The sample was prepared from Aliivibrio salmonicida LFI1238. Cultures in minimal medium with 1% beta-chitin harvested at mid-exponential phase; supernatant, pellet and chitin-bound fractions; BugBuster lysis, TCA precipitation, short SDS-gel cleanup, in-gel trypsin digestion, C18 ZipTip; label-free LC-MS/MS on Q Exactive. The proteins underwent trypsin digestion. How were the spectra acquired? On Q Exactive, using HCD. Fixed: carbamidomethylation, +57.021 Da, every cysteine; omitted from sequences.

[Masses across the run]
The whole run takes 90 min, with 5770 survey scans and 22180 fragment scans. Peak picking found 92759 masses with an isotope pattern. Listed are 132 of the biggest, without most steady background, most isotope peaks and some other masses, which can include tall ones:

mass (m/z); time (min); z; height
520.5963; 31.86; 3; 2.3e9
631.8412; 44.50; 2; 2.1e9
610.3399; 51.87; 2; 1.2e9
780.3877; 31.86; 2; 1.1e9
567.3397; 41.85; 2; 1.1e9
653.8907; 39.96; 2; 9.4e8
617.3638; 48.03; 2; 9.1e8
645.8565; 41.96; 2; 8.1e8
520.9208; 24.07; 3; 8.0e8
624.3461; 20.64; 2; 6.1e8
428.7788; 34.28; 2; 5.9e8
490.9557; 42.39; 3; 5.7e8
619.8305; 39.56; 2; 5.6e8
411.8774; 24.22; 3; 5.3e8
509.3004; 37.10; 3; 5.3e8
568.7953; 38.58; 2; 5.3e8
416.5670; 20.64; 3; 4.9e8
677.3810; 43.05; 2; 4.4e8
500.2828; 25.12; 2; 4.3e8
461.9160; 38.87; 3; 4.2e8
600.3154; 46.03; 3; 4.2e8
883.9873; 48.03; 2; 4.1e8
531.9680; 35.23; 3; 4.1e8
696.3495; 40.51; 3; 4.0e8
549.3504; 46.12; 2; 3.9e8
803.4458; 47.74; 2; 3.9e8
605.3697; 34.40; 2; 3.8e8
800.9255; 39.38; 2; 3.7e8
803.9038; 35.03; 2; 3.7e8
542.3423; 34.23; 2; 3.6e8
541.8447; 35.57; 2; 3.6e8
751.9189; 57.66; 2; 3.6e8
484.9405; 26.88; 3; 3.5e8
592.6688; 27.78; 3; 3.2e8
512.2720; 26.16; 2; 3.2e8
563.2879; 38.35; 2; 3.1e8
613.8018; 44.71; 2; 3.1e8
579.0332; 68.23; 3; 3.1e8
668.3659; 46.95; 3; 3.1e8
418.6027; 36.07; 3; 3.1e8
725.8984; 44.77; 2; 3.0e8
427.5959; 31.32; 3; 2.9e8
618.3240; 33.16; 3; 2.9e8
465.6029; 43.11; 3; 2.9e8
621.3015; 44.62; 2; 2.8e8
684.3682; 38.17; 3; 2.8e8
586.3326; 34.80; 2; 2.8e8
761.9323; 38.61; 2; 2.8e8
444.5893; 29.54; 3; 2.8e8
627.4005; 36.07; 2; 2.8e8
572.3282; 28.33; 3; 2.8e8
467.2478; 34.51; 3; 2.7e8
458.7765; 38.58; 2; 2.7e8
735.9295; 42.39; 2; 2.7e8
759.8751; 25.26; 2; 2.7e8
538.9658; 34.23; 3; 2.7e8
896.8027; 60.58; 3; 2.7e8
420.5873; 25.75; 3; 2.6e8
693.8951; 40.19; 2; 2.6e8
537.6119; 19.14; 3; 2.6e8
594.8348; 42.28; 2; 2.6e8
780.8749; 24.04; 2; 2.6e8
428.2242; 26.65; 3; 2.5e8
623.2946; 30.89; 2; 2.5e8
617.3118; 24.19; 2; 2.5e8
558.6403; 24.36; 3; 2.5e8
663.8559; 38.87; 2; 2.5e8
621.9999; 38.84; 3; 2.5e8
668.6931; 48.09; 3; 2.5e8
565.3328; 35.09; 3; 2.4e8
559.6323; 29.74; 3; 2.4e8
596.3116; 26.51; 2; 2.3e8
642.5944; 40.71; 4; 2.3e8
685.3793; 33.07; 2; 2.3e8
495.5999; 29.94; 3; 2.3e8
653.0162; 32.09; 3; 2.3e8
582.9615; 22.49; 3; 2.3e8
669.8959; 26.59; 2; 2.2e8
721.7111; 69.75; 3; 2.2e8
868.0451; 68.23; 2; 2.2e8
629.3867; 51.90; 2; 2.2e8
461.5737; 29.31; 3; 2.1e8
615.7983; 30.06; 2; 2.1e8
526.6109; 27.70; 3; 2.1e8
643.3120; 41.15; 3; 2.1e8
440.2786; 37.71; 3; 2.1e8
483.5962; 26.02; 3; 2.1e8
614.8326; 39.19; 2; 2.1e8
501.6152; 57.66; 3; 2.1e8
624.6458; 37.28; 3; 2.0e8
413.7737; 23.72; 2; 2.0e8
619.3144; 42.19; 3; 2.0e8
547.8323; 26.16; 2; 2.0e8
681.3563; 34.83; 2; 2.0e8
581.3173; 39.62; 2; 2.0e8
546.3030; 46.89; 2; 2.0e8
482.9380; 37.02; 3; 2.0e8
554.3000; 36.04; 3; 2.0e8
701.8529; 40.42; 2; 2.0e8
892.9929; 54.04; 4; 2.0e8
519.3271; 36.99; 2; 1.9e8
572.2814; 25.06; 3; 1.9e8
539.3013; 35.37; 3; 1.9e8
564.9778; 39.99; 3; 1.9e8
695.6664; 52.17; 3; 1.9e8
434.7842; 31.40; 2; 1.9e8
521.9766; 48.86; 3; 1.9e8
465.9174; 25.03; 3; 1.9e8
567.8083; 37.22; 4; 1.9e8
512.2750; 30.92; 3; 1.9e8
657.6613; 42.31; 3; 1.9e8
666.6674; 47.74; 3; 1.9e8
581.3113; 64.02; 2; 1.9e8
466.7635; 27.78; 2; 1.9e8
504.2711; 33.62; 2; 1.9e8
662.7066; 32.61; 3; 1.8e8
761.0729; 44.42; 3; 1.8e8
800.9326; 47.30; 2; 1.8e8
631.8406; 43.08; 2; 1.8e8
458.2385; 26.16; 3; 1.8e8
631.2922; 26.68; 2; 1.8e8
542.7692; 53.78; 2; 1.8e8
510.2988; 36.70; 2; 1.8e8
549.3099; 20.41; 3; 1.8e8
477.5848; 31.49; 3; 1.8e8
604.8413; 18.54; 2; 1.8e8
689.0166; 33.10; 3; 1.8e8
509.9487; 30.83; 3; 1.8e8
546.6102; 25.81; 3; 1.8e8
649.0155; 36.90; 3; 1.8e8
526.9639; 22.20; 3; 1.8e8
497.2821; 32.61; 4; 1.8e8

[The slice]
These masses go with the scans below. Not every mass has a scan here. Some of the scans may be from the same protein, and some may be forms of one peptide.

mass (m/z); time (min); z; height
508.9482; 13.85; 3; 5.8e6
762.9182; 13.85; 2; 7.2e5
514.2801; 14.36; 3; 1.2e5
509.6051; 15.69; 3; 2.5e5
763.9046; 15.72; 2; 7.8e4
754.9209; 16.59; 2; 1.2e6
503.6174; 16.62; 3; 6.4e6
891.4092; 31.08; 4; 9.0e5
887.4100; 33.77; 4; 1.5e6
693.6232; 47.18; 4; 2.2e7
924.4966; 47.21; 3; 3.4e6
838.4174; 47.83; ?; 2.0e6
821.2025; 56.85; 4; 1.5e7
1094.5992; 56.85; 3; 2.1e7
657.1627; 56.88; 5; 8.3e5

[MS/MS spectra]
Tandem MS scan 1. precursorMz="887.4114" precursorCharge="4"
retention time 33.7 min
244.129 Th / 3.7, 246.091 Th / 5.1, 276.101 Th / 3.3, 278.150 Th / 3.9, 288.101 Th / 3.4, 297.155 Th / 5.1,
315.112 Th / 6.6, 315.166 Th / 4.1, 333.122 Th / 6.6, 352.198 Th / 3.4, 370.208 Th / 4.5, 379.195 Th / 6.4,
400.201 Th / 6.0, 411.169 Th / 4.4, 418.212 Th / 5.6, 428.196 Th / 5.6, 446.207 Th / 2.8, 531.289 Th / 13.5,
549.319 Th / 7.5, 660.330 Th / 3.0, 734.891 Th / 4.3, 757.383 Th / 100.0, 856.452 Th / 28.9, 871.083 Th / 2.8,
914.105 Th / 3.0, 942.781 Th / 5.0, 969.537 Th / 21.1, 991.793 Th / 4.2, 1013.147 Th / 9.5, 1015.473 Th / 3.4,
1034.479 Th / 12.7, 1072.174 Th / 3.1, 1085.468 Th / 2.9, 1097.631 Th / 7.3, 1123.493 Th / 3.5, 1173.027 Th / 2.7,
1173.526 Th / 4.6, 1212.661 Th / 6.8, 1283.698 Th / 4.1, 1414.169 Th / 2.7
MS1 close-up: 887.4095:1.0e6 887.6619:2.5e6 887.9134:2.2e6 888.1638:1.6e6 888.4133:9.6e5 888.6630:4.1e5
Best candidate: GMGSLGAM[Oxidation]SQGSSDRYFQSDNAADKLVPEGIEGR - 90%
Labelled peaks: y7 = 757.383, y8 = 856.452, y9 = 969.537, y5 = 531.289, y29^3 = 1034.479, y10^2 = 549.319, y10 = 1097.631, y11 = 1212.661, b4 = 333.122, b4-H2O = 315.112, y7^2 = 379.195, b5-H2O = 428.196, a5 = 418.212, b3 = 246.091, y26^3 = 942.781, y14^2 = 734.891, y27^3 = 991.793, y12 = 1283.698, int ADK = 315.166, int DK = 244.129, y28^3 = 1015.473, int MGS = 276.101, y30^3 = 1072.174, y6 = 660.330, y24^3 = 871.083, b5 = 446.207

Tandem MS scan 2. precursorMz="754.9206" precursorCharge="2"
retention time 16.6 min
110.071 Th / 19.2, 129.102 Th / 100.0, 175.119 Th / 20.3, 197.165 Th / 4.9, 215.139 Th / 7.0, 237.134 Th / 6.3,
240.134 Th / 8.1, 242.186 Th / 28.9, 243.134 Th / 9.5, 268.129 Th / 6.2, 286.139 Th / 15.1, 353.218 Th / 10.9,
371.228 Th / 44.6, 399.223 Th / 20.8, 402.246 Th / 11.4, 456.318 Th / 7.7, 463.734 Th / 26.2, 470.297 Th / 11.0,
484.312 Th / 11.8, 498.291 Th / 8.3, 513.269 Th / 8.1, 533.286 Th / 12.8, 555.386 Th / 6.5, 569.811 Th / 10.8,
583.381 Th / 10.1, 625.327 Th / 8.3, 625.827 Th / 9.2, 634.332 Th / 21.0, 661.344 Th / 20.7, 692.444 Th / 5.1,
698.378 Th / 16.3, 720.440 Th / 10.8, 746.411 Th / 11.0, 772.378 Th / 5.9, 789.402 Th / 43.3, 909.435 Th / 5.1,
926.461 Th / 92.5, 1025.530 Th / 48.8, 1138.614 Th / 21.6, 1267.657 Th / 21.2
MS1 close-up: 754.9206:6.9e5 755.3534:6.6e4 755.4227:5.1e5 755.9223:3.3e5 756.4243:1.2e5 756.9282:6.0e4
Best candidate: LKEIVHQQMGGLR - 99%
Labelled peaks: y8 = 926.461, y9 = 1025.530, b3 = 371.228, y7 = 789.402, b2 = 242.186, y8^2 = 463.734, y10 = 1138.614, y11 = 1267.657, y11^2 = 634.332, y6 = 661.344, y1 = 175.119, immonium H = 110.071, y12^2 = 698.378, y5 = 533.286, b4 = 484.312, y4 = 402.246, int KEIV = 470.297, p-NH3^2 = 746.411, b3-H2O = 353.218, b6 = 720.440, y10^2 = 569.811, b5 = 583.381, int EI = 243.134, y11-H2O^2+i = 625.827, y11-H2O^2 = 625.327, y9^2 = 513.269, a4 = 456.318, int EI-CO = 215.139, a5 = 555.386, int VH = 237.134, y7-NH3 = 772.378, y8-NH3 = 909.435, a6 = 692.444

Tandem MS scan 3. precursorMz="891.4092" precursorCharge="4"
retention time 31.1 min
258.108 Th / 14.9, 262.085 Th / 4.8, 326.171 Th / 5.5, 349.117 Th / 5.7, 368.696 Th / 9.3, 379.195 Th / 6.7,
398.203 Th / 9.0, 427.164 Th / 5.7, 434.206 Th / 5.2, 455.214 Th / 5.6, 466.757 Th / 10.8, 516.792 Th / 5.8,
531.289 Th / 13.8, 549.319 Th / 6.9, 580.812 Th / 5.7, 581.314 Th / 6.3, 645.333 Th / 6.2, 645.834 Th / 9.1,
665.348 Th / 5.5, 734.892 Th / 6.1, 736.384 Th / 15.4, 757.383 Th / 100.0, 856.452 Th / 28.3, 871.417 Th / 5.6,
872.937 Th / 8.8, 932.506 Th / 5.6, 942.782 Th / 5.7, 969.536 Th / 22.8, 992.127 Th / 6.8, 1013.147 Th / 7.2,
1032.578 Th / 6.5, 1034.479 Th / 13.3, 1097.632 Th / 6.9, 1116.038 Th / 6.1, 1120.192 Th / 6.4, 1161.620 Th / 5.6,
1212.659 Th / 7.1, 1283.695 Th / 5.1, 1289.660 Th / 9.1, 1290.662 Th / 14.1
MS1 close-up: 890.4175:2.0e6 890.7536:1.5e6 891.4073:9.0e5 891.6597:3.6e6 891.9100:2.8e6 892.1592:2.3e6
Against scan 1, this peptide measures about 15.99 Da heavier. Recurring here: that scan's y9, y10, y10^2, y11, y12, y14^2, y26^3 and y29^3. Moved by the same mass: scan 1's b3 to 262.085, b4 to 349.117.
Best candidate: GM[Oxidation]GSLGAM[Oxidation]SQGSSDRYFQSDNAADKLVPEGIEGR - 90%
Labelled peaks: y7 = 757.383, y8 = 856.452, y9 = 969.536, int AAD = 258.108, y5 = 531.289, y29^3 = 1034.479, b5-CH4SO = 398.203, y11 = 1212.659, y10 = 1097.632, y10^2 = 549.319, y7^2 = 379.195, y32^3 = 1120.192, y14^2 = 734.892, y26^3 = 942.782, b4 = 349.117, int VPE = 326.171, y12 = 1283.695, b3 = 262.085
Probably co-isolated: RATHAQAPVVEEPEVELEDEYEQ (3+, m/z 890.08): b6 = 665.348, b7 = 736.384, b9 = 932.506, b12 = 1289.660

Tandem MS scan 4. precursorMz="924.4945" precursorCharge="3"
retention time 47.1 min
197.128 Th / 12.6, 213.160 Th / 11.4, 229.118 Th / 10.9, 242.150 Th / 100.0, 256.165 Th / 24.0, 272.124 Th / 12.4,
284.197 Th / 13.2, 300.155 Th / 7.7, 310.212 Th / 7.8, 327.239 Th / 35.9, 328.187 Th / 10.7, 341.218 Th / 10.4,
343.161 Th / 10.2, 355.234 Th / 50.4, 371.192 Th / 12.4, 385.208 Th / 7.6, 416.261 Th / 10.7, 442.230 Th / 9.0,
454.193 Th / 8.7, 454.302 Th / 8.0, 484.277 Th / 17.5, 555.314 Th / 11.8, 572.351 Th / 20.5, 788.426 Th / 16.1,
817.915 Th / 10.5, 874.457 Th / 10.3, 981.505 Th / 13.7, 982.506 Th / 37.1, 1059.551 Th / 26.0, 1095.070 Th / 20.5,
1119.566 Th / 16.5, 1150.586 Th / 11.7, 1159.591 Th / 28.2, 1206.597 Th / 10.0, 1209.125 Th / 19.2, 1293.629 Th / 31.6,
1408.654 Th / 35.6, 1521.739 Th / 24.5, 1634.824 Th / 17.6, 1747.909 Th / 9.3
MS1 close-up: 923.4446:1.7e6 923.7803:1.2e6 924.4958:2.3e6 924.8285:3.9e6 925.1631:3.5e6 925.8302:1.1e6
Best candidate: VAALVEAGVDVLLIDSSHGHSEGVLQR - 99%
Labelled peaks: b3 = 242.150, b4 = 355.234, y9 = 982.506, a4 = 327.239, y13 = 1408.654, y12 = 1293.629, y22^2 = 1159.591, y20^2 = 1059.551, y14 = 1521.739, int AAL = 256.165, y21^2 = 1095.070, y5 = 572.351, y23^2 = 1209.125, y15 = 1634.824, y10 = 1119.566, y7 = 788.426, y18^2 = 981.505, int ALV = 284.197, int GVD = 272.124, int GVDV = 371.192, y22-H2O^2 = 1150.586, int LV = 213.160, int VE = 229.118, int DVL = 328.187, y3 = 416.261, y15^2 = 817.915, int VLQ = 341.218, y16^2 = 874.457, int AGVD = 343.161, y11 = 1206.597, y16 = 1747.909, b5 = 454.302, int VEA = 300.155

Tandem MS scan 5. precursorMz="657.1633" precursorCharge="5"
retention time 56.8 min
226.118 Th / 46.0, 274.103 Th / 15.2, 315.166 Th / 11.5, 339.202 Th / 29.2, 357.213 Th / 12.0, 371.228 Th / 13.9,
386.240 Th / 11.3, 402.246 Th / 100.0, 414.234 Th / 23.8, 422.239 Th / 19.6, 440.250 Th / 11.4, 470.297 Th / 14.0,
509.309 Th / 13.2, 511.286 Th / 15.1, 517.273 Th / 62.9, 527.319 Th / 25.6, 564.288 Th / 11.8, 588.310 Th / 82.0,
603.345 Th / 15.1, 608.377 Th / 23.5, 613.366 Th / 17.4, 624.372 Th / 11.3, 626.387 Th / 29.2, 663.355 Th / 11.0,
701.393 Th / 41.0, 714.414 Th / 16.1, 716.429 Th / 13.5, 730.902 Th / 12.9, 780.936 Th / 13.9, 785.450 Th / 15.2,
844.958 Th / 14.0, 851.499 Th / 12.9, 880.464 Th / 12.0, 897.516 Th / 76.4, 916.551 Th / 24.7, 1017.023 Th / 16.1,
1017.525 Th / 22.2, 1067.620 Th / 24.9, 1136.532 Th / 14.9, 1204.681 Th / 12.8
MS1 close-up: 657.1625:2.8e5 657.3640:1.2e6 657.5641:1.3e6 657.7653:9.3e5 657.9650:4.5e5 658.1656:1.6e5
Best candidate: IVTGVGVPQITAISDAAEVANAHGIPVIADGGIR - 90%
Labelled peaks: y4 = 402.246, y6 = 588.310, y9 = 897.516, y5 = 517.273, int PQ = 226.118, y7 = 701.393, b7 = 626.387, int PQI = 339.202, b6 = 527.319, y11 = 1067.620, int QITA = 414.234, b7-H2O = 608.377, y21^2+i = 1017.525, y21^2 = 1017.023, int SDA = 274.103, int PQITA = 511.286, b5 = 470.297, y17^2 = 844.958, b4 = 371.228, b6-H2O = 509.309, b9 = 851.499, y15^2 = 730.902, y12 = 1204.681, int VTGV = 357.213, int TGVG = 315.166, int PQIT = 440.250, int PQITAI = 624.372

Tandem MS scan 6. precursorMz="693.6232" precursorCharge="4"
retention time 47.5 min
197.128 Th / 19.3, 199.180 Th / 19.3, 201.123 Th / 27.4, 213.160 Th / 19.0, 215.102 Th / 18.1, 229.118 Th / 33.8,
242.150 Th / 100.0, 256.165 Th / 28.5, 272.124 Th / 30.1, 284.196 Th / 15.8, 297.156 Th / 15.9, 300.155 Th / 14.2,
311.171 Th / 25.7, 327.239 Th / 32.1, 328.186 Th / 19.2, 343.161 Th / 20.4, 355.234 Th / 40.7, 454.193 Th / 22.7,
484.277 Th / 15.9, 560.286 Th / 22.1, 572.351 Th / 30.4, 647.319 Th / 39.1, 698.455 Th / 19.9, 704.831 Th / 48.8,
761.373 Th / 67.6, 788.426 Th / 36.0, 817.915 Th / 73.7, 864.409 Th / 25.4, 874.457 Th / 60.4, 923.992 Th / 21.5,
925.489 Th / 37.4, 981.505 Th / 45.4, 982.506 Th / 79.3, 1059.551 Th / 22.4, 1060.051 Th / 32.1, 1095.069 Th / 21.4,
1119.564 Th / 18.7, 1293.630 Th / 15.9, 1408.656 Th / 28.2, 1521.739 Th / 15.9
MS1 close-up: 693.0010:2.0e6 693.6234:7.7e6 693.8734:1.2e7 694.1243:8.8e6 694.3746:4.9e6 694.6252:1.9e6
Same neutral mass as scan 4, at another charge and at about the same time. Recurring here: that scan's y12, y13, y14, y15^2, y16^2, y18^2, y20^2 and y21^2.
Best candidate: VAALVEAGVDVLLIDSSHGHSEGVLQR - 99%
Labelled peaks: b3 = 242.150, y9 = 982.506, y15^2 = 817.915, y14^2 = 761.373, y16^2 = 874.457, y13^2 = 704.831, y18^2 = 981.505, b4 = 355.234, y12^2 = 647.319, y7 = 788.426, int VE = 229.118, a4 = 327.239, y20^2+i = 1060.051, y5 = 572.351, int GVD = 272.124, int AAL = 256.165, y13 = 1408.656, int VE-CO = 201.123, y20^2 = 1059.551, y10^2 = 560.286, b19^2 = 923.992, y21^2 = 1095.069, int AGVD = 343.161, int DVL = 328.186, int LV = 213.160, y10 = 1119.564, int VD = 215.102, y12 = 1293.630, y14 = 1521.739, int ALV = 284.196, int VEA = 300.155

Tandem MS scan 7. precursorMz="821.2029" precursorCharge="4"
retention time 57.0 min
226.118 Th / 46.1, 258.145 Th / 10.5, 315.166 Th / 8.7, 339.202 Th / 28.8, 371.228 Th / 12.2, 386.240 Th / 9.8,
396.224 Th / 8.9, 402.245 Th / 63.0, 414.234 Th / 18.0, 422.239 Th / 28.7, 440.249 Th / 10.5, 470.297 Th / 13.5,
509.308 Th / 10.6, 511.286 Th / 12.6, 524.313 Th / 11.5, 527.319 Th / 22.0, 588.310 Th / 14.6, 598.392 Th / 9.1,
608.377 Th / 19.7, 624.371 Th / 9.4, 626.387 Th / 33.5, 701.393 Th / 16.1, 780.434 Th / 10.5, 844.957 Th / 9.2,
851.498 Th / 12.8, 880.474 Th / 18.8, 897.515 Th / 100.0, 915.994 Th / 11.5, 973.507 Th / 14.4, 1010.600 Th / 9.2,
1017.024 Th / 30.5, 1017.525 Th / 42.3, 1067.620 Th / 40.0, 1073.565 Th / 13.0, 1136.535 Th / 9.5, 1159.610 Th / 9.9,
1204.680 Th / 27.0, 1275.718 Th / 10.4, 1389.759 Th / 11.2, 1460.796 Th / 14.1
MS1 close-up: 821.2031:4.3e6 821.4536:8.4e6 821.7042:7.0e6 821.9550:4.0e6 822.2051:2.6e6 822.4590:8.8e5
Same neutral mass as scan 5, in a different charge state and at about the same time. The peaks in common include scan 5's y4, y6, y7, y9, y11, y12, y17^2 and y21^2.
Best candidate: IVTGVGVPQITAISDAAEVANAHGIPVIADGGIR - 99%
Labelled peaks: y9 = 897.515, y4 = 402.245, int PQ = 226.118, y21^2+i = 1017.525, y11 = 1067.620, b7 = 626.387, y21^2 = 1017.024, int PQI = 339.202, y12 = 1204.680, b6 = 527.319, b7-H2O = 608.377, y18^2 = 880.474, int QITA = 414.234, y7 = 701.393, y6 = 588.310, y20^2 = 973.507, y15 = 1460.796, b5 = 470.297, y22^2 = 1073.565, b9 = 851.498, int PQITA = 511.286, b4 = 371.228, y19^2 = 915.994, y14 = 1389.759, b6-H2O = 509.308, int VTG = 258.145, int PQIT = 440.249, y16^2 = 780.434, y13 = 1275.718, y24^2 = 1159.610, int PQITAI = 624.371, y17^2 = 844.957, y10 = 1010.600, a7 = 598.392, int TGVG = 315.166

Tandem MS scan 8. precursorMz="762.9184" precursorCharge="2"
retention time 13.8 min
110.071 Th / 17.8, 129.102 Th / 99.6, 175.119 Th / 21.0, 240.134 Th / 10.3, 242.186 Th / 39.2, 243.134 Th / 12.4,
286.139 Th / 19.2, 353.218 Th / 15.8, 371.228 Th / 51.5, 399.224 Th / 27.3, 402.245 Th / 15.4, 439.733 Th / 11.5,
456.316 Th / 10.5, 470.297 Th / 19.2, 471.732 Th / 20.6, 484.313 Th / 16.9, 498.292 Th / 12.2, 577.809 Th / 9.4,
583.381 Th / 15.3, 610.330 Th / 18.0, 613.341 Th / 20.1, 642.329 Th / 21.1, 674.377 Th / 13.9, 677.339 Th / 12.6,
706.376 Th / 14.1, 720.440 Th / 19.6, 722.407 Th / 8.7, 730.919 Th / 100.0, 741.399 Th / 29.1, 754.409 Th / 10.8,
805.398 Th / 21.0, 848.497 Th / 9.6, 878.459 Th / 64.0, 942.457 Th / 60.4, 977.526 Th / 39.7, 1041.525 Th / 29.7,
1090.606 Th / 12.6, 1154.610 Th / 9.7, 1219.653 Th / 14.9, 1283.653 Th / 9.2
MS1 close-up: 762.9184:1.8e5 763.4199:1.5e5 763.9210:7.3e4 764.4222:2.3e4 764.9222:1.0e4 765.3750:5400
Relative to scan 2, this peptide measures about 16.00 Da heavier. Recurring here: that scan's b2, b3, b4, b5, b6, y1 and y4. Moved by the same mass, divided by the ion's charge: scan 2's y6 to 677.339, y7 to 805.398, y8 to 942.457, y8^2 to 471.732, y9 to 1041.525.
Best candidate: LKEIVHQQM[Oxidation]GGLR - 99%
Labelled peaks: p-CH4SO^2 = 730.919, y8-CH4SO = 878.459, y8 = 942.457, b3 = 371.228, y9-CH4SO = 977.526, b2 = 242.186, y9 = 1041.525, y7-CH4SO = 741.399, y11^2 = 642.329, y7 = 805.398, y1 = 175.119, y8^2 = 471.732, y6-CH4SO = 613.341, b6 = 720.440, int KEIV = 470.297, y11-CH4SO^2 = 610.330, immonium H = 110.071, b4 = 484.313, b3-H2O = 353.218, y4 = 402.245, b5 = 583.381, y11-CH4SO = 1219.653, y12^2 = 706.376, y12-CH4SO^2 = 674.377, y6 = 677.339, y10-CH4SO = 1090.606, int EI = 243.134, y8-CH4SO^2 = 439.733, p-NH3^2 = 754.409, a4 = 456.316, y10 = 1154.610, b7 = 848.497, y10^2 = 577.809, y11 = 1283.653

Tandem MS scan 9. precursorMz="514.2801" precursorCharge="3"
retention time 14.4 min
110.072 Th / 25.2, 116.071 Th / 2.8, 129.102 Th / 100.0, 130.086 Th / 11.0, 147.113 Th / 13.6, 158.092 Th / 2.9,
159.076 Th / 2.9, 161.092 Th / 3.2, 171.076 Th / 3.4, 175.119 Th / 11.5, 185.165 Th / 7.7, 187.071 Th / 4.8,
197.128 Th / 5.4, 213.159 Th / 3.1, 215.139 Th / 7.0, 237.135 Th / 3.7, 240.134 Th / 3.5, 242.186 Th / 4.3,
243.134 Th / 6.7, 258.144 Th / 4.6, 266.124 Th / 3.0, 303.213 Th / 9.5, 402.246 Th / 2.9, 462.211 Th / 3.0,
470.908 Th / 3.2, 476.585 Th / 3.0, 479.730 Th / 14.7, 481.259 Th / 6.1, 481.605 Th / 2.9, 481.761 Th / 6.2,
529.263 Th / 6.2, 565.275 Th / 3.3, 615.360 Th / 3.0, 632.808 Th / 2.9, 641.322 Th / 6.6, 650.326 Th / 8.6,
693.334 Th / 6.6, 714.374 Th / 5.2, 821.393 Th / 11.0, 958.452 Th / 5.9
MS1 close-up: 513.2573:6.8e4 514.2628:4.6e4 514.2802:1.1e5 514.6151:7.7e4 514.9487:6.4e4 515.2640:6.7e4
Compared with scan 2, this peptide measures about 31.99 Da heavier. The peaks in common include scan 2's b2, y1 and y4. Shifted by that mass, divided by the ion's charge: that scan's y5 to 565.275, y6 to 693.334, y7 to 821.393, y8 to 958.452, y8^2 to 479.730.
Best candidate: LKEIVHQQM[Dioxidation]GGLR - 90%
Labelled peaks: immonium H = 110.072, y8^2 = 479.730, y1 = 175.119, y7 = 821.393, y11^2 = 650.326, y11-H2O^2 = 641.322, y6 = 693.334, y9^2 = 529.263, y8 = 958.452, y12^2 = 714.374, b2 = 242.186, y5 = 565.275, y12^3 = 476.585, y1-NH3 = 158.092, y4 = 402.246

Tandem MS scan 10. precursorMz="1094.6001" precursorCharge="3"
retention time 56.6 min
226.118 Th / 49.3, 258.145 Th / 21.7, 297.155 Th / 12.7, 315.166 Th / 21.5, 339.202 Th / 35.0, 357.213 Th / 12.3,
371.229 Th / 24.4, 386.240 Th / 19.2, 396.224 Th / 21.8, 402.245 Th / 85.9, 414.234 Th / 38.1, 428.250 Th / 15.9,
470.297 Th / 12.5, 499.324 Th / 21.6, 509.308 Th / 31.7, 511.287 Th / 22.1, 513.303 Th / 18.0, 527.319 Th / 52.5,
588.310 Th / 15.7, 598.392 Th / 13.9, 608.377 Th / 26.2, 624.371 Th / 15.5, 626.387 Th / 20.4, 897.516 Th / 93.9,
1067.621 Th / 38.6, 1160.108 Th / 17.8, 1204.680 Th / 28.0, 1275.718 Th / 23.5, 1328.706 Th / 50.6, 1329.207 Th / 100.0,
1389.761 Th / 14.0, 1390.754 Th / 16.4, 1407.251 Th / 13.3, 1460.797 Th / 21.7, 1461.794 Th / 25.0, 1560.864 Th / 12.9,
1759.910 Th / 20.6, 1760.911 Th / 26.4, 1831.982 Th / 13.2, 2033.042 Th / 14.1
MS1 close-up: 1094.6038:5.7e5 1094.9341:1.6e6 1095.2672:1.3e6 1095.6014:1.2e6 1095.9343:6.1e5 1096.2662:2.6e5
Same neutral mass as scan 5, at another charge and at about the same time. Recurring here: that scan's b5, b6, b7, y4, y6, y9, y11 and y12.
Best candidate: IVTGVGVPQITAISDAAEVANAHGIPVIADGGIR - 90%
Labelled peaks: y27^2+i = 1329.207, y9 = 897.516, y4 = 402.245, b6 = 527.319, y27^2 = 1328.706, int PQ = 226.118, y11 = 1067.621, int QITA = 414.234, int PQI = 339.202, b6-H2O = 509.308, y12 = 1204.680, b7-H2O = 608.377, y15+i = 1461.794, b4 = 371.229, y13 = 1275.718, int PQITA = 511.287, int VTG = 258.145, y15 = 1460.797, a6 = 499.324, int TGVG = 315.166, b7 = 626.387, y14+i = 1390.754, y6 = 588.310, int PQITAI = 624.371, y21 = 2033.042, y14 = 1389.761, a7 = 598.392, b5 = 470.297, int VTGV = 357.213

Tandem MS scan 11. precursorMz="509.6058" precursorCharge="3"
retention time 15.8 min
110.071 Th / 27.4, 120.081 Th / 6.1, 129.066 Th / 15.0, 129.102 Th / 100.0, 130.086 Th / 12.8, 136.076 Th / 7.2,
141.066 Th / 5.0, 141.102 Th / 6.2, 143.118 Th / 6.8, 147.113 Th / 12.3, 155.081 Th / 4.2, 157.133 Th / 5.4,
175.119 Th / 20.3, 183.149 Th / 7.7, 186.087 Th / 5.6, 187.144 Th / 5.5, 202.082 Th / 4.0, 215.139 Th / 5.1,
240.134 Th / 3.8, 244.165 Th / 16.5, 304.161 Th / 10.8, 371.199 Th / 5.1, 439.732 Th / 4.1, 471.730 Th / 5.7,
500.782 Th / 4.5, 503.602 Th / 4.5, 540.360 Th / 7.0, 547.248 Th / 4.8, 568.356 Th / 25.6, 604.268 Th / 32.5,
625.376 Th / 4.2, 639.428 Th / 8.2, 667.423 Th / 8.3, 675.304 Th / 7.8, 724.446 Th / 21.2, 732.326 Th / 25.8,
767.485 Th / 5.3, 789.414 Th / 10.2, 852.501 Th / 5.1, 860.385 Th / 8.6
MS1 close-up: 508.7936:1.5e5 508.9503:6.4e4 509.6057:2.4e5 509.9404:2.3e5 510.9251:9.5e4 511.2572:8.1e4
Best candidate: LRVGAAVGAGAGNEER - 99%
Labelled peaks: y5 = 604.268, y7 = 732.326, b6 = 568.356, b8 = 724.446, y1 = 175.119, y2 = 304.161, y9 = 860.385, b7 = 667.423, a7 = 639.428, y6 = 675.304, a6 = 540.360, int GAG = 186.087, b10 = 852.501, y4 = 547.248, p-H2O^3 = 503.602

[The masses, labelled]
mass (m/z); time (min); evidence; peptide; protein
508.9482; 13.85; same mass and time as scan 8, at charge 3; LKEIVHQQM[Oxidation]GGLR; guaB
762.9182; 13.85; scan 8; LKEIVHQQM[Oxidation]GGLR; guaB
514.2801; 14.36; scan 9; LKEIVHQQM[Dioxidation]GGLR; guaB
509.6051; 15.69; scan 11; LRVGAAVGAGAGNEER; guaB
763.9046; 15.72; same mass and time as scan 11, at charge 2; LRVGAAVGAGAGNEER; guaB
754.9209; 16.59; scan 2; LKEIVHQQMGGLR; guaB
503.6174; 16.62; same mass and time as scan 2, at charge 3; LKEIVHQQMGGLR; guaB
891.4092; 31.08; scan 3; GM[Oxidation]GSLGAM[Oxidation]SQGSSDRYFQSDNAADKLVPEGIEGR; guaB
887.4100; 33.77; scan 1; GMGSLGAM[Oxidation]SQGSSDRYFQSDNAADKLVPEGIEGR; guaB
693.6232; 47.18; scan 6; VAALVEAGVDVLLIDSSHGHSEGVLQR; guaB
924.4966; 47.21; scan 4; VAALVEAGVDVLLIDSSHGHSEGVLQR; guaB
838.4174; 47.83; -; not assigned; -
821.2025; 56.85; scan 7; IVTGVGVPQITAISDAAEVANAHGIPVIADGGIR; guaB
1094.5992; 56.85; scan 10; IVTGVGVPQITAISDAAEVANAHGIPVIADGGIR; guaB
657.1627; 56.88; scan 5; IVTGVGVPQITAISDAAEVANAHGIPVIADGGIR; guaB

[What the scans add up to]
- Scans 1, 2, 3, 4, 5, 6, 7, 8, 9, 10 and 11: 5 peptides of Inosine-5'-monophosphate dehydrogenase (guaB, B6EGZ5). These scans cover residues 218-260, 309-342, 387-420 and 427-439 of its 487 residues.